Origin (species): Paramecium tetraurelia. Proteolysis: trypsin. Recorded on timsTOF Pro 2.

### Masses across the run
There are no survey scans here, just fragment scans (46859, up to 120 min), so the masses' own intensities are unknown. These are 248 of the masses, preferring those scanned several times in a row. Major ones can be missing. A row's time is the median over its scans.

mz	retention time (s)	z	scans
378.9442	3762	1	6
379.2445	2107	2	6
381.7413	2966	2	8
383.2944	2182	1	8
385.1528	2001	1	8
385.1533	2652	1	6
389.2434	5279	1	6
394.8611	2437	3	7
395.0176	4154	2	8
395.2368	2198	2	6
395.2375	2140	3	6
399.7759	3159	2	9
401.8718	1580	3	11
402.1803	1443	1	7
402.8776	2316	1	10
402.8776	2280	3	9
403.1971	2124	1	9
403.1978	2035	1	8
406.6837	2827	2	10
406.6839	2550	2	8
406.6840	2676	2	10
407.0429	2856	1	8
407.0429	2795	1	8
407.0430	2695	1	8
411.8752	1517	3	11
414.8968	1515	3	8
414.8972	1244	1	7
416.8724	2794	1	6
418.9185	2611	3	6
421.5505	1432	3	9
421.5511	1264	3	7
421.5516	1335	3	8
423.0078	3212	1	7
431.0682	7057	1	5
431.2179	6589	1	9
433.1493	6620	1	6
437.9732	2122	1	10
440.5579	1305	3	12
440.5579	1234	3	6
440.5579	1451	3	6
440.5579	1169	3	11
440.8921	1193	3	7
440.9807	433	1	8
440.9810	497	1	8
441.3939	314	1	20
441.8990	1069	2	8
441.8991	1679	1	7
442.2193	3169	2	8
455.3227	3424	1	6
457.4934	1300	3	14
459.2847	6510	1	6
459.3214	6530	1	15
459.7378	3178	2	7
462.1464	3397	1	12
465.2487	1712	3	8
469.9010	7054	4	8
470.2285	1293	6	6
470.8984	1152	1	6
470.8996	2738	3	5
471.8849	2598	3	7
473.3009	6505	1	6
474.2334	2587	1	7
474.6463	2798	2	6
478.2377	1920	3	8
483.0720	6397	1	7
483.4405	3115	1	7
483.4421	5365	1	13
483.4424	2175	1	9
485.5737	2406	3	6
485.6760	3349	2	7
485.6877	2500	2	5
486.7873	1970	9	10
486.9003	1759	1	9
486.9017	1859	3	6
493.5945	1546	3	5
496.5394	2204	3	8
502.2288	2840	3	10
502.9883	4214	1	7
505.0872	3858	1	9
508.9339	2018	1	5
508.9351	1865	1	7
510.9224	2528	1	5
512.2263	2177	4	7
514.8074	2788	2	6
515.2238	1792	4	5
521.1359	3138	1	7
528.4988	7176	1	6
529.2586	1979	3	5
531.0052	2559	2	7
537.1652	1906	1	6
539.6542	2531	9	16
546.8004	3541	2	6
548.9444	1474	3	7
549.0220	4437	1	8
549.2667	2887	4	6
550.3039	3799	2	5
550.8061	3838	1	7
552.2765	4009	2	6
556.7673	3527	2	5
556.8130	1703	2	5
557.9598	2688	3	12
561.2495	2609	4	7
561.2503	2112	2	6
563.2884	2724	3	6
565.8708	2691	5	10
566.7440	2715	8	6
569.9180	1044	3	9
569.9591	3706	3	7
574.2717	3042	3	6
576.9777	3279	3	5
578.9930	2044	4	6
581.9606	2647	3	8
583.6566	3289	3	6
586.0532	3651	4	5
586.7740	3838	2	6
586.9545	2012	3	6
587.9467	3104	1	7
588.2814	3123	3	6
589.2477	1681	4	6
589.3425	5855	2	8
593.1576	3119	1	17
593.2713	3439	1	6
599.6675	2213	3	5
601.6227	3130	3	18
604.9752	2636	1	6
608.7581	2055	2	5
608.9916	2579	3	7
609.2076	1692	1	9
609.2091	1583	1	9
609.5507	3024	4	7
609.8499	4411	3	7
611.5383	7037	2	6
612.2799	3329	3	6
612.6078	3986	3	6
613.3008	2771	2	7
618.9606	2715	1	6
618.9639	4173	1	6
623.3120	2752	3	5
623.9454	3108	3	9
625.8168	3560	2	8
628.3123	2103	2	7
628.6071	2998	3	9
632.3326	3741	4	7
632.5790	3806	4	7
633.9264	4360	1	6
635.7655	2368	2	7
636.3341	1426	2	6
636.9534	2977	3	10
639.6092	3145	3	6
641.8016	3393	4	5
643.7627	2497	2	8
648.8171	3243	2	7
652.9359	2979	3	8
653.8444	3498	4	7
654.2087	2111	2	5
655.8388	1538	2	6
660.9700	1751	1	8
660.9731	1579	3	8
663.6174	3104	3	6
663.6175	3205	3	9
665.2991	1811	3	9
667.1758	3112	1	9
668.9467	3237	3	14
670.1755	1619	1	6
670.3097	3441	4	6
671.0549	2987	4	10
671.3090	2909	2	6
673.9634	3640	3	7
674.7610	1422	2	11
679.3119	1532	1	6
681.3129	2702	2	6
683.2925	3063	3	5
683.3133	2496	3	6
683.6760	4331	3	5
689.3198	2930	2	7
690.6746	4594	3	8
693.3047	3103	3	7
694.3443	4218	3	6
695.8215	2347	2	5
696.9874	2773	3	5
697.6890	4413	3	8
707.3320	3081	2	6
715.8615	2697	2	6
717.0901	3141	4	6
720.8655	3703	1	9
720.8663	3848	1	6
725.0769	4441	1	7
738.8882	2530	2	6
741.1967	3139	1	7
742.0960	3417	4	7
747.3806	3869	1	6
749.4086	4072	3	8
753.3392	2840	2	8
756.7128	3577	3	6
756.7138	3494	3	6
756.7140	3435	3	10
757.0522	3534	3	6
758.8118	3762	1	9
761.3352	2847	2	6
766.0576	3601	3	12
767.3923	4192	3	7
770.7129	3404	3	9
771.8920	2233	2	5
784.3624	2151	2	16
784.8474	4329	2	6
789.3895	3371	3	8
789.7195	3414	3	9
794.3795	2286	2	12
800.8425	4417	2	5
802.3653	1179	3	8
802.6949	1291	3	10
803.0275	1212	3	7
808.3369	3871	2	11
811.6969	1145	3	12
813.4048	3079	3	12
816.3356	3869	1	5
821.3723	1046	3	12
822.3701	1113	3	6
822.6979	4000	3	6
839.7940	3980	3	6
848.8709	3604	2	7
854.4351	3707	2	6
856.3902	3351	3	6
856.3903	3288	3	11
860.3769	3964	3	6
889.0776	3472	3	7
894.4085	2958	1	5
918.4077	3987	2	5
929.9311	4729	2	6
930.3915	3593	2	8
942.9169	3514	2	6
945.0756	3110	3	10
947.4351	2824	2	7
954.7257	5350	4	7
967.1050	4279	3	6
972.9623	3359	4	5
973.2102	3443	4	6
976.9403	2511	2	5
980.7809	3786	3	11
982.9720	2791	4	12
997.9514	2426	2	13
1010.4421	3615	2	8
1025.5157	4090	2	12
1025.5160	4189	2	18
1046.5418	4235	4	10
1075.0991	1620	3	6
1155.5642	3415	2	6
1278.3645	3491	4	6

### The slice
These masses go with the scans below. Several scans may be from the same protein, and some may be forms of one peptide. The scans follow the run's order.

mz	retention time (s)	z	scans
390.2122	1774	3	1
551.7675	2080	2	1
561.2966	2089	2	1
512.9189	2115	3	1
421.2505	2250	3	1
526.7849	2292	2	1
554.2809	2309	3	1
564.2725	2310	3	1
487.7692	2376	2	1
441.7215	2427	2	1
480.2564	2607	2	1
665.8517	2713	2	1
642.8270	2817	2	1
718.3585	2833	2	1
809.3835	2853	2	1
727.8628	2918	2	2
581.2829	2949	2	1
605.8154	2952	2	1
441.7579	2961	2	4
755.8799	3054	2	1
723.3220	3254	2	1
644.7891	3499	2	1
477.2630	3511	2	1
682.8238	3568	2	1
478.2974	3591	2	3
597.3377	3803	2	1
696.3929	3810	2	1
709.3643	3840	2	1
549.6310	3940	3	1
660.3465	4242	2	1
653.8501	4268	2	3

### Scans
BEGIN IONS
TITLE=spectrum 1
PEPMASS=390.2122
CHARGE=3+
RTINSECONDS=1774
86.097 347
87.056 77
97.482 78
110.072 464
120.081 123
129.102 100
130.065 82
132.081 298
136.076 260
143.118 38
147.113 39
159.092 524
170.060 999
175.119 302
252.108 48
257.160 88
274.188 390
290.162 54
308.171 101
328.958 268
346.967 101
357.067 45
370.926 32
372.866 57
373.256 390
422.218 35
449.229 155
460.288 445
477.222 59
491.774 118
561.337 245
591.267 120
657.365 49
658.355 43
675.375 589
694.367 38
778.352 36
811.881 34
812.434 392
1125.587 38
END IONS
Annotated peaks: 175.119 y1, 274.188 y2, 373.256 y3, 460.288 y4, 561.337 y5, 675.375 y6, 812.434 y7, 491.774 y9²⁺, 257.160 y2-NH3, 657.365 y6-H2O, 658.355 y6-NH3, 591.267 b5-NH3, 252.108 internal HN, 308.171 internal GLH, 422.218 internal GLHN, 86.097 Imm-L/I, 87.056 Imm-N, 110.072 Imm-H, 159.092 Imm-W
Possible sequences: {"WGLHNTSVVR": "99%"}

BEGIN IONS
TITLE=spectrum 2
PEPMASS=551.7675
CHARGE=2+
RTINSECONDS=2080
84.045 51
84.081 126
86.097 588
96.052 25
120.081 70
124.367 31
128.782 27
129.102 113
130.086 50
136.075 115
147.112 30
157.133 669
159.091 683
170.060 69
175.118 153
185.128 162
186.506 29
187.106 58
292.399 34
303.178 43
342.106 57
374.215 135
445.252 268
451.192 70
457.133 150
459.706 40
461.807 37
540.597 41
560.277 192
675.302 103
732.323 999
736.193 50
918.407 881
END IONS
Annotated peaks: 175.118 y1, 303.178 y2, 374.215 y3, 445.252 y4, 560.277 y5, 675.302 y6, 732.323 y7, 918.407 y8, 459.706 y8²⁺, 185.128 b2, 451.192 y8-NH3²⁺, 157.133 a2, 84.045 Imm-Q-NH3, 86.097 Imm-L/I, 159.091 Imm-W
Possible sequences: {"AIWGDDAAQR": "99%"}

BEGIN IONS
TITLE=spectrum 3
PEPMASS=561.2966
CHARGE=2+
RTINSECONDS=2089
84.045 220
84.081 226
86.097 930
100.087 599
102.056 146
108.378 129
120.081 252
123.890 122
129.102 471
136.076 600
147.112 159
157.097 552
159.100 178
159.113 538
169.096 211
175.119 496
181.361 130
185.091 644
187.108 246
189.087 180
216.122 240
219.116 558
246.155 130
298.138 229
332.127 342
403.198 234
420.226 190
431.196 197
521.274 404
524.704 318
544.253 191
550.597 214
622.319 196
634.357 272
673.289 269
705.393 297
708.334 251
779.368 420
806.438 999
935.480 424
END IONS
Annotated peaks: 147.112 y1, 420.226 y3, 521.274 y4, 634.357 y5, 705.393 y6, 806.438 y7, 935.480 y8, 187.108 b2, 129.102 y1-H2O, 403.198 y3-NH3, 169.096 b2-H2O, 298.138 b3-H2O, 159.113 a2, 84.045 Imm-E-H2O, 84.081 Imm-K-NH3, 86.097 Imm-L/I, 102.056 Imm-E
Possible sequences: {"VSETALTC[Carbamidomethyl]IK": "99%"}

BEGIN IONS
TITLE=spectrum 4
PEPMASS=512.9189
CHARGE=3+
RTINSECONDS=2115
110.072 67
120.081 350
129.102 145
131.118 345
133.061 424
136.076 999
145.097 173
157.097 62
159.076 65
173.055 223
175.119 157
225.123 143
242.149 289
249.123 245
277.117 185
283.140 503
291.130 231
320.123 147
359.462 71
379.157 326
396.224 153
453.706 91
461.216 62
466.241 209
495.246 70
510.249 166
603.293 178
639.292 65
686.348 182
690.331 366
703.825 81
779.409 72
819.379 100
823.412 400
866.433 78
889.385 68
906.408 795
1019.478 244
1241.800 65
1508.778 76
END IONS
Annotated peaks: 175.119 y1, 466.241 y3, 603.293 y4, 690.331 y5, 819.379 y6, 906.408 y7, 453.706 y7²⁺, 1019.478 y8, 510.249 y8²⁺, 242.149 b2, 889.385 y7-NH3, 639.292 y10-H2O²⁺, 703.825 y11-NH3²⁺, 225.123 b2-NH3, 249.123 internal EF-CO, 277.117 internal EF, 110.072 Imm-H, 120.081 Imm-F, 136.076 Imm-Y
Possible sequences: {"LQEFLSESHYQR": "99%"}

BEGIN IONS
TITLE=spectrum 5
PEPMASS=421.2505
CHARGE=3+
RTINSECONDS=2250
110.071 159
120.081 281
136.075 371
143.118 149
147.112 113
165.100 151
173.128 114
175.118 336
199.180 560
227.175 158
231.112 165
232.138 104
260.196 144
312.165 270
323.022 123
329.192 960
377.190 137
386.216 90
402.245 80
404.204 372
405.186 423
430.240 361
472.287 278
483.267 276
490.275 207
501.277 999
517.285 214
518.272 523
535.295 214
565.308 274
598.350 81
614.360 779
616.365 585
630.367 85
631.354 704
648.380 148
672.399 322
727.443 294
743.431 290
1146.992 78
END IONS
Annotated peaks: 175.118 y1, 232.138 y2, 329.192 y3, 165.100 y3²⁺, 430.240 y4, 501.277 y5, 614.360 y6, 727.443 y7, 535.295 b5, 648.380 b6, 312.165 y3-NH3, 483.267 y5-H2O, 404.204 b4-H2O, 405.186 b4-NH3, 517.285 b5-H2O, 518.272 b5-NH3, 630.367 b6-H2O, 631.354 b6-NH3, 199.180 internal II-CO, 227.175 internal II, 110.071 Imm-H
Possible sequences: {"QGVHIIIATPGR": "99%"}

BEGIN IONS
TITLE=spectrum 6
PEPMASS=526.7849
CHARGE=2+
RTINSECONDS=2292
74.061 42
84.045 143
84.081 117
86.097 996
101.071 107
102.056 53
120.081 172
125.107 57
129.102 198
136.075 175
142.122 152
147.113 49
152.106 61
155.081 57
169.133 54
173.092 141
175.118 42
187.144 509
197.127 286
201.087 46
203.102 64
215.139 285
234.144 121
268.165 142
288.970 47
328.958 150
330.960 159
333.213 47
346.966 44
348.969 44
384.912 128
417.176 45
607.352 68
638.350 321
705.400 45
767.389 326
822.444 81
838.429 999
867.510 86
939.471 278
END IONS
Annotated peaks: 147.113 y1, 234.144 y2, 333.213 y3, 638.350 y6, 767.389 y7, 838.429 y8, 939.471 y9, 215.139 b2, 129.102 y1-H2O, 197.127 b2-H2O, 268.165 b3-H2O, 187.144 a2, 155.081 internal TA-H2O, 173.092 internal TA, 201.087 internal AE, 74.061 Imm-T, 84.045 Imm-E-H2O, 84.081 Imm-K-NH3, 86.097 Imm-L/I, 102.056 Imm-E, 120.081 Imm-F
Possible sequences: {"LTAEGFTVSK": "99%"}

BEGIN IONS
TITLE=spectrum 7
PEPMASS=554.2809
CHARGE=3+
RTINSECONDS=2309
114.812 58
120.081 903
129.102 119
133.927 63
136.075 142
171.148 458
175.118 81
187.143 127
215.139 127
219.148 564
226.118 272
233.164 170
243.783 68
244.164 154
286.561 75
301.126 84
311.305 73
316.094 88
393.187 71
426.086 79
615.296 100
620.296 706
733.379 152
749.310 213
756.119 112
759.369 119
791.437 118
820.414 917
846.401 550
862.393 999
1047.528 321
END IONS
Annotated peaks: 175.118 y1, 620.296 y5, 733.379 y6, 820.414 y7, 1047.528 y9, 171.148 a2, 136.075 Imm-Y
Possible sequences: {"VVDYHNISITENTR": "90%"}

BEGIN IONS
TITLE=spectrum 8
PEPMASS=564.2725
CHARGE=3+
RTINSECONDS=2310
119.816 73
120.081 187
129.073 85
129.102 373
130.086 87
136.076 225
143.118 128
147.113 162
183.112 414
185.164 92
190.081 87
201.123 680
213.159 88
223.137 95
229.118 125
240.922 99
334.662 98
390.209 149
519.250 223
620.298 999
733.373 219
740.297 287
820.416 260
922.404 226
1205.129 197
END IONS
Annotated peaks: 390.209 y3, 519.250 y4, 620.298 y5, 733.373 y6, 820.416 y7, 229.118 b2, 740.297 b6-H2O, 201.123 a2, 136.076 Imm-Y
Possible sequences: {"EVDYHNISITENTR": "90%"}

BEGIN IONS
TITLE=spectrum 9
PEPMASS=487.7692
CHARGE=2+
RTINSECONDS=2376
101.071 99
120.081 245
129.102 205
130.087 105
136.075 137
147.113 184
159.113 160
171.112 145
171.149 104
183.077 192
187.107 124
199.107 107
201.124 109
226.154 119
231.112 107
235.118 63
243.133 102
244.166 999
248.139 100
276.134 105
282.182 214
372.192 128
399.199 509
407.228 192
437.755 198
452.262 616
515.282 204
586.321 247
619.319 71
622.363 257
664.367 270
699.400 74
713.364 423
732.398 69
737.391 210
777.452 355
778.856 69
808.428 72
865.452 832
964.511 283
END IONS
Annotated peaks: 147.113 y1, 244.166 y2, 515.282 y5, 586.321 y6, 699.400 y7, 276.134 b2, 129.102 y1-H2O, 130.087 y1-NH3, 226.154 y2-H2O, 372.192 b3-NH3, 713.364 b7-H2O, 101.071 a1, 248.139 a2, 120.081 Imm-F
Possible sequences: {"QFLAGVDPK": "99%"}

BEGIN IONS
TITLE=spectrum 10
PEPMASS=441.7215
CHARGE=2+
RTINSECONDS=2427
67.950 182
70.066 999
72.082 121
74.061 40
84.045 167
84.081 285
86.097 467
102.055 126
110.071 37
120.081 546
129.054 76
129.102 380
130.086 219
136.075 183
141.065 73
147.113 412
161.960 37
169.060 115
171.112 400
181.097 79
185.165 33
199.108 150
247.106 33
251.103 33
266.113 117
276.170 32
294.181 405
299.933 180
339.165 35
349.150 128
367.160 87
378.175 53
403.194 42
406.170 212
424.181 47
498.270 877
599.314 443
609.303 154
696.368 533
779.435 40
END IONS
Annotated peaks: 147.113 y1, 294.181 y2, 498.270 y4, 599.314 y5, 696.368 y6, 129.102 y1-H2O, 130.086 y1-NH3, 276.170 y2-H2O, 169.060 b2-H2O, 266.113 b3-H2O, 367.160 b4-H2O, 424.181 b5-H2O, 102.055 a1, 171.112 internal PT-CO, 181.097 internal PT-H2O, 199.108 internal PT, 403.194 internal PTGF, 70.066 Imm-P, 74.061 Imm-T, 84.045 Imm-E-H2O, 84.081 Imm-K-NH3, 120.081 Imm-F
Possible sequences: {"EGPTGFFK": "99%"}

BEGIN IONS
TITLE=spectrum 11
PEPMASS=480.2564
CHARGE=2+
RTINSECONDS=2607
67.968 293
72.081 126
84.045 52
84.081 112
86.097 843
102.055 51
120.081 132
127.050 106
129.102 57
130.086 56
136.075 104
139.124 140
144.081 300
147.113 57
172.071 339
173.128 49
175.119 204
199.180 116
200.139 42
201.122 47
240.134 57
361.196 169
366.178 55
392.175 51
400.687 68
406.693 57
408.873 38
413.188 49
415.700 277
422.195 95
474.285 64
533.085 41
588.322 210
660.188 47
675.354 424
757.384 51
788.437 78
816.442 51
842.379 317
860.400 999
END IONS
Annotated peaks: 175.119 y1, 361.196 y2, 474.285 y3, 588.322 y4, 675.354 y5, 788.437 y6, 172.071 b2, 86.097 Imm-L/I
Possible sequences: {"GNLSNIWR": "99%"}

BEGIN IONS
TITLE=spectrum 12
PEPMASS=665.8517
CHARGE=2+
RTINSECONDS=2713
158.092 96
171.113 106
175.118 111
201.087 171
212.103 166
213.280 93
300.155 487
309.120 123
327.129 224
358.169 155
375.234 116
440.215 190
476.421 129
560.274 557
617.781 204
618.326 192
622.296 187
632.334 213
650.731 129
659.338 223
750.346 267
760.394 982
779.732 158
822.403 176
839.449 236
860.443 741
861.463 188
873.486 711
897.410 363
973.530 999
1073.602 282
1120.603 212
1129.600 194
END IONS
Annotated peaks: 175.118 y1, 375.234 y3, 632.334 y5, 760.394 y6, 873.486 y7, 1073.602 y9, 158.092 y1-NH3, 327.129 b3-H2O, 440.215 b4-H2O
Possible sequences: {"EQSLLQEQLSR": "99%"}

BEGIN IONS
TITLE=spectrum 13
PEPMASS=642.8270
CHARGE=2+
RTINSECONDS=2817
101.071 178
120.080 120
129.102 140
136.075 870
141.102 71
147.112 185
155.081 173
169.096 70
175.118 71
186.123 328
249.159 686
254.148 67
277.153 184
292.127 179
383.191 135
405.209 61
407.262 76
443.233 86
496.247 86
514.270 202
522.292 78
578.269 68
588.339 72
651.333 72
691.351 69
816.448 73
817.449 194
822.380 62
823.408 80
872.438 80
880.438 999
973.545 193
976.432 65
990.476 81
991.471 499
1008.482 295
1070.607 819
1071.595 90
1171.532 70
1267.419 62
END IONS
Annotated peaks: 147.112 y1, 407.262 y3, 522.292 y4, 651.333 y5, 823.408 y7, 880.438 y8, 1008.482 y9, 1171.532 y10, 277.153 b2, 405.209 b3, 129.102 y1-H2O, 990.476 y9-H2O, 991.471 y9-NH3, 496.247 y9-NH3²⁺, 249.159 a2, 292.127 internal YQ, 101.071 Imm-Q, 120.080 Imm-F, 136.075 Imm-Y
Possible sequences: {"IYQGTAEDFIK": "99%"}

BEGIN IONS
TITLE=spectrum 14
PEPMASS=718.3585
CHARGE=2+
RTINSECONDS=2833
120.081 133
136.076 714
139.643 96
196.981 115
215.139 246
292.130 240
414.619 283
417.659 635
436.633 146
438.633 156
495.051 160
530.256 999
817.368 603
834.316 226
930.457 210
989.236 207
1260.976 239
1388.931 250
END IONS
Annotated peaks: 530.256 y4, 817.368 y7, 930.457 y8, 215.139 b2, 292.130 internal YQ, 136.076 Imm-Y
Possible sequences: {"TLYQIATDPEER": "90%"}

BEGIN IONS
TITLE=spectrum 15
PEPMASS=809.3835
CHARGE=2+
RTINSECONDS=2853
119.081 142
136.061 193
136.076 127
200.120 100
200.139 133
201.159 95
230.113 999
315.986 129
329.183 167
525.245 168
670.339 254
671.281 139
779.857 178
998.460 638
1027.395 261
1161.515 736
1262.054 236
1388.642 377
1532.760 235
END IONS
Annotated peaks: 525.245 y4, 998.460 y9, 1161.515 y10, 1388.642 y12, 230.113 b2, 329.183 b3, 200.139 y2-H2O, 136.076 Imm-Y
Possible sequences: {"TQVQYSGTIDC[Carbamidomethyl]FAK": "90%"}

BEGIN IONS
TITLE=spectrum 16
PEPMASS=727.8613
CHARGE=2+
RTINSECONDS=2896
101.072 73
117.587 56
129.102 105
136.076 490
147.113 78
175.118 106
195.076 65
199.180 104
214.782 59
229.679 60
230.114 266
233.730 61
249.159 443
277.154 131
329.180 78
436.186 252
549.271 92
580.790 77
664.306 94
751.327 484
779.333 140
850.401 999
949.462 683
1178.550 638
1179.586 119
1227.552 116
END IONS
Annotated peaks: 147.113 y1, 436.186 y3, 549.271 y4, 664.306 y5, 751.327 y6, 850.401 y7, 949.462 y8, 1178.550 y10, 277.154 b2, 1179.586 b10, 129.102 y1-H2O, 580.790 y10-H2O²⁺, 249.159 a2, 230.114 internal TQ, 329.180 internal TQV, 101.072 Imm-Q, 136.076 Imm-Y
Possible sequences: {"IYTQVVSDLC[Carbamidomethyl]EK": "99%"}

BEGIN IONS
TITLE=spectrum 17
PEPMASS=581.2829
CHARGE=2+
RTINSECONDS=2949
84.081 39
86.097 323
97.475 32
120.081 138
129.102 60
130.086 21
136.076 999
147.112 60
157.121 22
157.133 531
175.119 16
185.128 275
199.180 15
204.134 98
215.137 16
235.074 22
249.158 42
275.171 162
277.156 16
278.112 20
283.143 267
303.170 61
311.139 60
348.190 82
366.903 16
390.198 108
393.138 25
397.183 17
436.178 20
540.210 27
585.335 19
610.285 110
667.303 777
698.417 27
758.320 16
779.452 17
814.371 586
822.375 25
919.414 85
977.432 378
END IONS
Annotated peaks: 147.112 y1, 204.134 y2, 275.171 y3, 390.198 y4, 610.285 y6, 667.303 y7, 814.371 y8, 977.432 y9, 185.128 b2, 348.190 b3, 129.102 y1-H2O, 130.086 y1-NH3, 157.133 a2, 249.158 internal LY-CO, 277.156 internal LY, 278.112 internal GGY, 283.143 internal YF-CO, 311.139 internal YF, 393.138 internal GGYD, 84.081 Imm-K-NH3, 86.097 Imm-L/I, 120.081 Imm-F, 136.076 Imm-Y
Possible sequences: {"ALYFGGYDAGK": "99%"}

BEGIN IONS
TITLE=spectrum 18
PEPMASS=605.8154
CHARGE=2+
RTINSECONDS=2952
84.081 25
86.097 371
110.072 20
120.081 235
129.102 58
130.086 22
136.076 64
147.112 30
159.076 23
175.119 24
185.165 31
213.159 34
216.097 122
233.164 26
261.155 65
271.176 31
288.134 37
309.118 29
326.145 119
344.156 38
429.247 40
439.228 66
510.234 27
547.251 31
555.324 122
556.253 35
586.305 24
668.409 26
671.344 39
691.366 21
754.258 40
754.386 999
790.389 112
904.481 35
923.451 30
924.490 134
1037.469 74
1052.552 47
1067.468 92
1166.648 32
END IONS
Annotated peaks: 175.119 y1, 439.228 y3, 586.305 y4, 754.386 y6, 924.490 y8, 1052.552 y10, 159.076 b2, 216.097 b3, 344.156 b5, 326.145 b5-H2O, 429.247 internal IPAF, 86.097 Imm-L/I, 120.081 Imm-F, 136.076 Imm-Y
Possible sequences: {"SAGAGIPAFYTR": "99%"}

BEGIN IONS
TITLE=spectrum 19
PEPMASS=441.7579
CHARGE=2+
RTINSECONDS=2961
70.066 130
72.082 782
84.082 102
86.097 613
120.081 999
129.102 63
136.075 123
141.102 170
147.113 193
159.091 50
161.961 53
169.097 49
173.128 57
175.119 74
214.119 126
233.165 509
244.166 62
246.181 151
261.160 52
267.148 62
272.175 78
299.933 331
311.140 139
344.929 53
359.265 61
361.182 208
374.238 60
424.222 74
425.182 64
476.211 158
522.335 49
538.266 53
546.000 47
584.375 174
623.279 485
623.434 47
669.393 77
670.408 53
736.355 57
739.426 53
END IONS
Annotated peaks: 147.113 y1, 246.181 y2, 359.265 y3, 669.393 y5, 214.119 b2, 129.102 y1-H2O, 311.140 internal FY, 424.222 internal FYL, 425.182 internal NFY, 538.266 internal NFYL, 72.082 Imm-V, 84.082 Imm-K-NH3, 86.097 Imm-L/I, 120.081 Imm-F, 136.075 Imm-Y
Possible sequences: {"VNFYLVK": "98%"}

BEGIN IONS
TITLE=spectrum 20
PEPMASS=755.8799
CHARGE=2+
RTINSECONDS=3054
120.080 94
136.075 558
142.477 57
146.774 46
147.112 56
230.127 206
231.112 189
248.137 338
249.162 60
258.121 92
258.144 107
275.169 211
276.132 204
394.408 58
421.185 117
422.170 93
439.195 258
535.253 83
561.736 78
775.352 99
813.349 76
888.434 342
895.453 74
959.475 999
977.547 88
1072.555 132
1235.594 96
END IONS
Annotated peaks: 147.112 y1, 275.169 y2, 775.352 y6, 888.434 y7, 959.475 y8, 1072.555 y9, 276.132 b2, 439.195 b3, 258.144 y2-NH3, 258.121 b2-H2O, 421.185 b3-H2O, 422.170 b3-NH3, 535.253 b4-NH3, 248.137 a2, 120.080 Imm-F, 136.075 Imm-Y
Possible sequences: {"QFYIAIQQEDQK": "99%"}

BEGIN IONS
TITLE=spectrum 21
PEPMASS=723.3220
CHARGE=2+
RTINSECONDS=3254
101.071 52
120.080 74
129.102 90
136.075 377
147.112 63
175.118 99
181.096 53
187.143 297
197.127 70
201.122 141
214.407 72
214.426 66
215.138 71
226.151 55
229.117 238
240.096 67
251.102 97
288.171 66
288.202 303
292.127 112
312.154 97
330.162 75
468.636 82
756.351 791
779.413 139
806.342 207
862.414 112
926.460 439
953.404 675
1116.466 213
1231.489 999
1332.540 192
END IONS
Annotated peaks: 175.118 y1, 288.202 y2, 806.342 y6, 953.404 y7, 1116.466 y8, 1231.489 y9, 1332.540 y10, 215.138 b2, 330.162 b3, 197.127 b2-H2O, 312.154 b3-H2O, 187.143 a2, 201.122 internal DL-CO, 229.117 internal DL, 101.071 Imm-Q, 120.080 Imm-F, 136.075 Imm-Y
Possible sequences: {"ITDYFDC[Carbamidomethyl]QDLR": "99%"}

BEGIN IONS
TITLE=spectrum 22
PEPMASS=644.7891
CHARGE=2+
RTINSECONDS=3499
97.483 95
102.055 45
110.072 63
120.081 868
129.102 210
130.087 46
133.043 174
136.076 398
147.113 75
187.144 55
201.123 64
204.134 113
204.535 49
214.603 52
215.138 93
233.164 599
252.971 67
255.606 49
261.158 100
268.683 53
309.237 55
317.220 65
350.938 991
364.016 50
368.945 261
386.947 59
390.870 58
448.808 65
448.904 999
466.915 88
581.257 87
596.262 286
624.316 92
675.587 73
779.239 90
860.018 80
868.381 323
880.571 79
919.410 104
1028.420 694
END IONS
Annotated peaks: 147.113 y1, 204.134 y2, 317.220 y3, 624.316 y5, 868.381 y7, 1028.420 y8, 261.158 b2, 129.102 y1-H2O, 130.087 y1-NH3, 233.164 a2, 102.055 Imm-E, 120.081 Imm-F, 133.043 Imm-C(cam)
Possible sequences: {"LFC[Carbamidomethyl]DEC[Carbamidomethyl]FLGK": "99%"}

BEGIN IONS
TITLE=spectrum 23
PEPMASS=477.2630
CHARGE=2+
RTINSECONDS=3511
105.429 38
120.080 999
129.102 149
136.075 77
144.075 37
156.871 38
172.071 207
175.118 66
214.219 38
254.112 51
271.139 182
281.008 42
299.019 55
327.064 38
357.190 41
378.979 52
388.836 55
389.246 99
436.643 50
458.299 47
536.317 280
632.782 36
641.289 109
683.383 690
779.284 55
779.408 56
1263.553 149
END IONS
Annotated peaks: 175.118 y1, 389.246 y3, 536.317 y4, 683.383 y5, 172.071 b2, 271.139 b3, 779.408 b7, 254.112 b3-NH3, 144.075 a2, 120.080 Imm-F
Possible sequences: {"NGVFFLTR": "99%"}

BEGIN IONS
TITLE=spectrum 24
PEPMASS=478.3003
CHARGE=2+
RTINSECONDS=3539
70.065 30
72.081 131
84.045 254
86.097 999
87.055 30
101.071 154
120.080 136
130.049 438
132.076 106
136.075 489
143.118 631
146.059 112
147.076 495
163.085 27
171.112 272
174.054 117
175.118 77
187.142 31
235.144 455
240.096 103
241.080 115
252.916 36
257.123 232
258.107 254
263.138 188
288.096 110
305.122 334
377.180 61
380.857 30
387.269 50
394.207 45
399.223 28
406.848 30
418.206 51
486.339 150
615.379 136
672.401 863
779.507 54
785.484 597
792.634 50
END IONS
Annotated peaks: 175.118 y1, 387.269 y3, 486.339 y4, 615.379 y5, 672.401 y6, 785.484 y7, 171.112 b2, 143.118 a2, 399.223 internal LGEV, 72.081 Imm-V, 84.045 Imm-E-H2O, 86.097 Imm-L/I
Possible sequences: {"GILGEVLVR": "99%"}

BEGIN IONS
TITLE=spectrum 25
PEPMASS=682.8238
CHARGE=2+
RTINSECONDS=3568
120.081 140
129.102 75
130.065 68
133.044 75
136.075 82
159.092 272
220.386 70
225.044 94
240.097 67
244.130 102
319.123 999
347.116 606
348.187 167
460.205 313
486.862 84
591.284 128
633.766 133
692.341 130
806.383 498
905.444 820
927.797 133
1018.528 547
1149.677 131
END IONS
Annotated peaks: 348.187 y4, 591.284 y6, 692.341 y7, 806.383 y8, 905.444 y9, 1018.528 y10, 347.116 b2, 460.205 b3, 129.102 y1-H2O, 244.130 y3-NH3, 133.044 a1, 319.123 a2, 159.092 Imm-W
Possible sequences: {"C[Carbamidomethyl]WLVNTGWSGGK": "99%"}

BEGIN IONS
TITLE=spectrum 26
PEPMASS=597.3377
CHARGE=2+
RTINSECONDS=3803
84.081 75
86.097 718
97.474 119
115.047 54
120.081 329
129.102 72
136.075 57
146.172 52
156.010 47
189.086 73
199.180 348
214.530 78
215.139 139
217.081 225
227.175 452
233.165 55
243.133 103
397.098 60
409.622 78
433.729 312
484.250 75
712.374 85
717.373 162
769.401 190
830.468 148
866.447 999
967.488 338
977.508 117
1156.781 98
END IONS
Annotated peaks: 712.374 y5, 769.401 y6, 866.447 y7, 433.729 y7²⁺, 967.488 y8, 484.250 y8²⁺, 227.175 b2, 199.180 a2, 215.139 internal LT, 86.097 Imm-L/I, 120.081 Imm-F, 136.075 Imm-Y
Possible sequences: {"ILTPGYNIFR": "90%"}

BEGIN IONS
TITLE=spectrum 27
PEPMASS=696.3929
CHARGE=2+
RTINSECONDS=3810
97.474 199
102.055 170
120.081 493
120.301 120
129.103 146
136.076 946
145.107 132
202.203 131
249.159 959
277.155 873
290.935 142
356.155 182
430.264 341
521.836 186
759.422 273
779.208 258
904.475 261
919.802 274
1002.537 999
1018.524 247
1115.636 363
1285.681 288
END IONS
Annotated peaks: 430.264 y4, 759.422 y7, 1002.537 y10, 1115.636 y11, 277.155 b2, 129.103 y1-H2O, 249.159 a2, 136.076 Imm-Y
Possible sequences: {"LYLSGVDITPSVK": "90%"}

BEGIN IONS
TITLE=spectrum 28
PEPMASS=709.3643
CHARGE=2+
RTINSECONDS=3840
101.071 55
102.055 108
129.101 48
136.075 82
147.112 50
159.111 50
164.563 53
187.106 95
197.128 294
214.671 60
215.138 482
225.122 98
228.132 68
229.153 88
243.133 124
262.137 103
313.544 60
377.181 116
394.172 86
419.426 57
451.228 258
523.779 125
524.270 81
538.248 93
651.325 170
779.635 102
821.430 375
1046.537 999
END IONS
Annotated peaks: 147.112 y1, 262.137 y2, 538.248 y4, 651.325 y5, 821.430 y7, 1046.537 y9, 523.779 y9²⁺, 243.133 b2, 129.101 y1-H2O, 225.122 b2-H2O, 102.055 a1, 215.138 a2, 101.071 Imm-Q
Possible sequences: {"ELEPQGILFEDK": "99%"}

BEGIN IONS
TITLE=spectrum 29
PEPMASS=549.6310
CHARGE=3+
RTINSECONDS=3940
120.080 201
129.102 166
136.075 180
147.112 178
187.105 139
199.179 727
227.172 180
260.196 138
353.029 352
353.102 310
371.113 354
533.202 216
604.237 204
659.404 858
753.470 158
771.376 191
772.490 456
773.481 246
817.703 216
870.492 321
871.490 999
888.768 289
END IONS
Annotated peaks: 147.112 y1, 260.196 y2, 659.404 y6, 772.490 y7, 533.202 b4, 604.237 b5, 129.102 y1-H2O
Possible sequences: {"M[Oxidation]QEQAASLLNSVVLK": "90%"}

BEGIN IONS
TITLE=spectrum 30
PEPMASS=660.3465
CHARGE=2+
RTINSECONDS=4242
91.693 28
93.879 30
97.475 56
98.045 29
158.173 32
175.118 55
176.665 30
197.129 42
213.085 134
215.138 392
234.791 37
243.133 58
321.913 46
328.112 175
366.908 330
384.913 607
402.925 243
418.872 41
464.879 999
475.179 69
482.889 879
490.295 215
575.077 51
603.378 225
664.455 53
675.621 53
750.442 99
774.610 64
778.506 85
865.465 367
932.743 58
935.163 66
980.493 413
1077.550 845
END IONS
Annotated peaks: 175.118 y1, 490.295 y4, 603.378 y5, 750.442 y6, 865.465 y7, 980.493 y8, 1077.550 y9, 243.133 b2, 215.138 a2, 328.112 internal PDD, 475.179 internal PDDF
Possible sequences: {"ELPDDFITTIR": "99%"}

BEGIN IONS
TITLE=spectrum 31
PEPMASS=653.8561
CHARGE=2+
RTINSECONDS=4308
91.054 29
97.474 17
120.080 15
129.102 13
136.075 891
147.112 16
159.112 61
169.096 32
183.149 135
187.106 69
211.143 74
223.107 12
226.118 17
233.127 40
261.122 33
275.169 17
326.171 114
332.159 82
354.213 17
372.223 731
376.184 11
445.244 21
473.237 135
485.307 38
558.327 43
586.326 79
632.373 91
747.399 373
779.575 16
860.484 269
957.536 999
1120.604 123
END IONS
Annotated peaks: 147.112 y1, 275.169 y3, 372.223 y4, 485.307 y5, 632.373 y6, 747.399 y7, 860.484 y8, 957.536 y9, 1120.604 y10, 187.106 b2, 129.102 y1-H2O, 354.213 y4-H2O, 169.096 b2-H2O, 332.159 b3-H2O, 159.112 a2, 183.149 internal PL-CO, 211.143 internal PL, 226.118 internal PGA, 233.127 internal YP-CO, 261.122 internal YP, 326.171 internal PLD, 376.184 internal LDF, 473.237 internal PLDF, 120.080 Imm-F, 136.075 Imm-Y
Possible sequences: {"VSYPLDFIPGAK": "99%"}

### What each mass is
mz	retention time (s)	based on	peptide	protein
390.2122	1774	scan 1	WGLHNTSVVR	phosphoenolpyruvate carboxykinase (ATP) (A0DD97)
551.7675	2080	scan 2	AIWGDDAAQR	ADP/ATP translocase (A0DZ75)
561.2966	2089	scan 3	VSETALTC[Carbamidomethyl]IK	Uncharacterized protein (A0C7C5)
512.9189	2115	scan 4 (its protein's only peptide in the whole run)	LQEFLSESHYQR	Uncharacterized protein (A0D5I0) (rests on one peptide)
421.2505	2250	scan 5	QGVHIIIATPGR	RNA helicase (A0D232)
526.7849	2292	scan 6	LTAEGFTVSK	RNA helicase (A0D232)
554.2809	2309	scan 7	VVDYHNISITENTR	a variant or close relative of phosphoenolpyruvate carboxykinase (ATP) (A0DD97)
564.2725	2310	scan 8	EVDYHNISITENTR	phosphoenolpyruvate carboxykinase (ATP) (A0DD97)
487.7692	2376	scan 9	QFLAGVDPK	ADP/ATP translocase (A0DZ75)
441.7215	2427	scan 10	EGPTGFFK	ADP/ATP translocase (A0DZ75)
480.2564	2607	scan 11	GNLSNIWR	ADP/ATP translocase (A0DZ75)
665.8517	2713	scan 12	EQSLLQEQLSR	Protein kinase domain-containing protein (A0DTB4)
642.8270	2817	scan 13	IYQGTAEDFIK	PTMB.272
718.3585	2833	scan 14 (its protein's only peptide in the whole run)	TLYQIATDPEER	Leucine carboxyl methyltransferase 1 (A0E5E3) (rests on one peptide)
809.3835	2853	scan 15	TQVQYSGTIDC[Carbamidomethyl]FAK	ADP/ATP translocase (A0DZ75)
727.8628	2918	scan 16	IYTQVVSDLC[Carbamidomethyl]EK	Importin N-terminal domain-containing protein (A0DH33)
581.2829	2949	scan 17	ALYFGGYDAGK	ADP/ATP translocase (A0DZ75)
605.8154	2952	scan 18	SAGAGIPAFYTR	Succinyl-CoA:3-ketoacid-coenzyme A transferase (A0DZJ4)
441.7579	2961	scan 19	VNFYLVK	Vacuolar protein sorting 26 (A0CSM7)
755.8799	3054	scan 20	QFYIAIQQEDQK	RNA helicase (A0D232)
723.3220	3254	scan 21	ITDYFDC[Carbamidomethyl]QDLR	PTMB.272
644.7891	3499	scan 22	LFC[Carbamidomethyl]DEC[Carbamidomethyl]FLGK	PTMB.272
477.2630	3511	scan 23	NGVFFLTR	Uncharacterized protein (A0C7C5)
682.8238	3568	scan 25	C[Carbamidomethyl]WLVNTGWSGGK	phosphoenolpyruvate carboxykinase (ATP) (A0DD97)
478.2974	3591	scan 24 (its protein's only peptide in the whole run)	GILGEVLVR	Sm protein F (A0D257) (rests on one peptide)
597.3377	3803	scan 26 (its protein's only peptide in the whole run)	ILTPGYNIFR	Ribosomal protein S24/S35 mitochondrial conserved domain-containing protein (A0CLM5) (rests on one peptide)
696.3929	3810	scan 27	LYLSGVDITPSVK	Vacuolar protein sorting 26 (A0CSM7)
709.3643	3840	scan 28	ELEPQGILFEDK	Vacuolar protein sorting 26 (A0CSM7)
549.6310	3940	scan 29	M[Oxidation]QEQAASLLNSVVLK	Importin N-terminal domain-containing protein (A0DH33)
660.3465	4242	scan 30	ELPDDFITTIR	Importin N-terminal domain-containing protein (A0DH33)
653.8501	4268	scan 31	VSYPLDFIPGAK	phosphoenolpyruvate carboxykinase (ATP) (A0DD97)

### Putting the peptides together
- Scans 1, 7, 8, 25 and 31: 5 peptides of phosphoenolpyruvate carboxykinase (ATP) (GSPATT00015873001, A0DD97) or of its close relatives.
- Scans 2, 9, 10, 11, 15 and 17: 6 peptides of ADP/ATP translocase (GSPATT00003311001, A0DZ75). These scans cover residues 101-109, 192-202, 204-213, 253-266 and 271-286 of its 310 residues.
- Scans 3 and 23: 2 peptides of Uncharacterized protein (GSPATT00035822001, A0C7C5). These scans cover residues 423-430 and 453-462 of its 678 residues.
- Scans 5, 6 and 20: 3 peptides of RNA helicase (GSPATT00012605001, A0D232). These scans cover residues 173-184, 272-283 and 316-325 of its 434 residues.
- Scans 13, 21 and 22: 3 peptides of TLDc domain-containing protein (PTMB.272, Q6BFV0). These scans cover residues 41-50, 144-154 and 249-259 of its 494 residues.
- Scans 16, 29 and 30: 3 peptides of Importin N-terminal domain-containing protein (GSPATT00016736001, A0DH33). These scans cover residues 52-66 and 183-205 of its 985 residues.
- Scans 19, 27 and 28: 3 peptides of Vacuolar protein sorting 26 (GSPATT00010066001, A0CSM7). These scans cover residues 87-98, 190-196 and 245-257 of its 293 residues.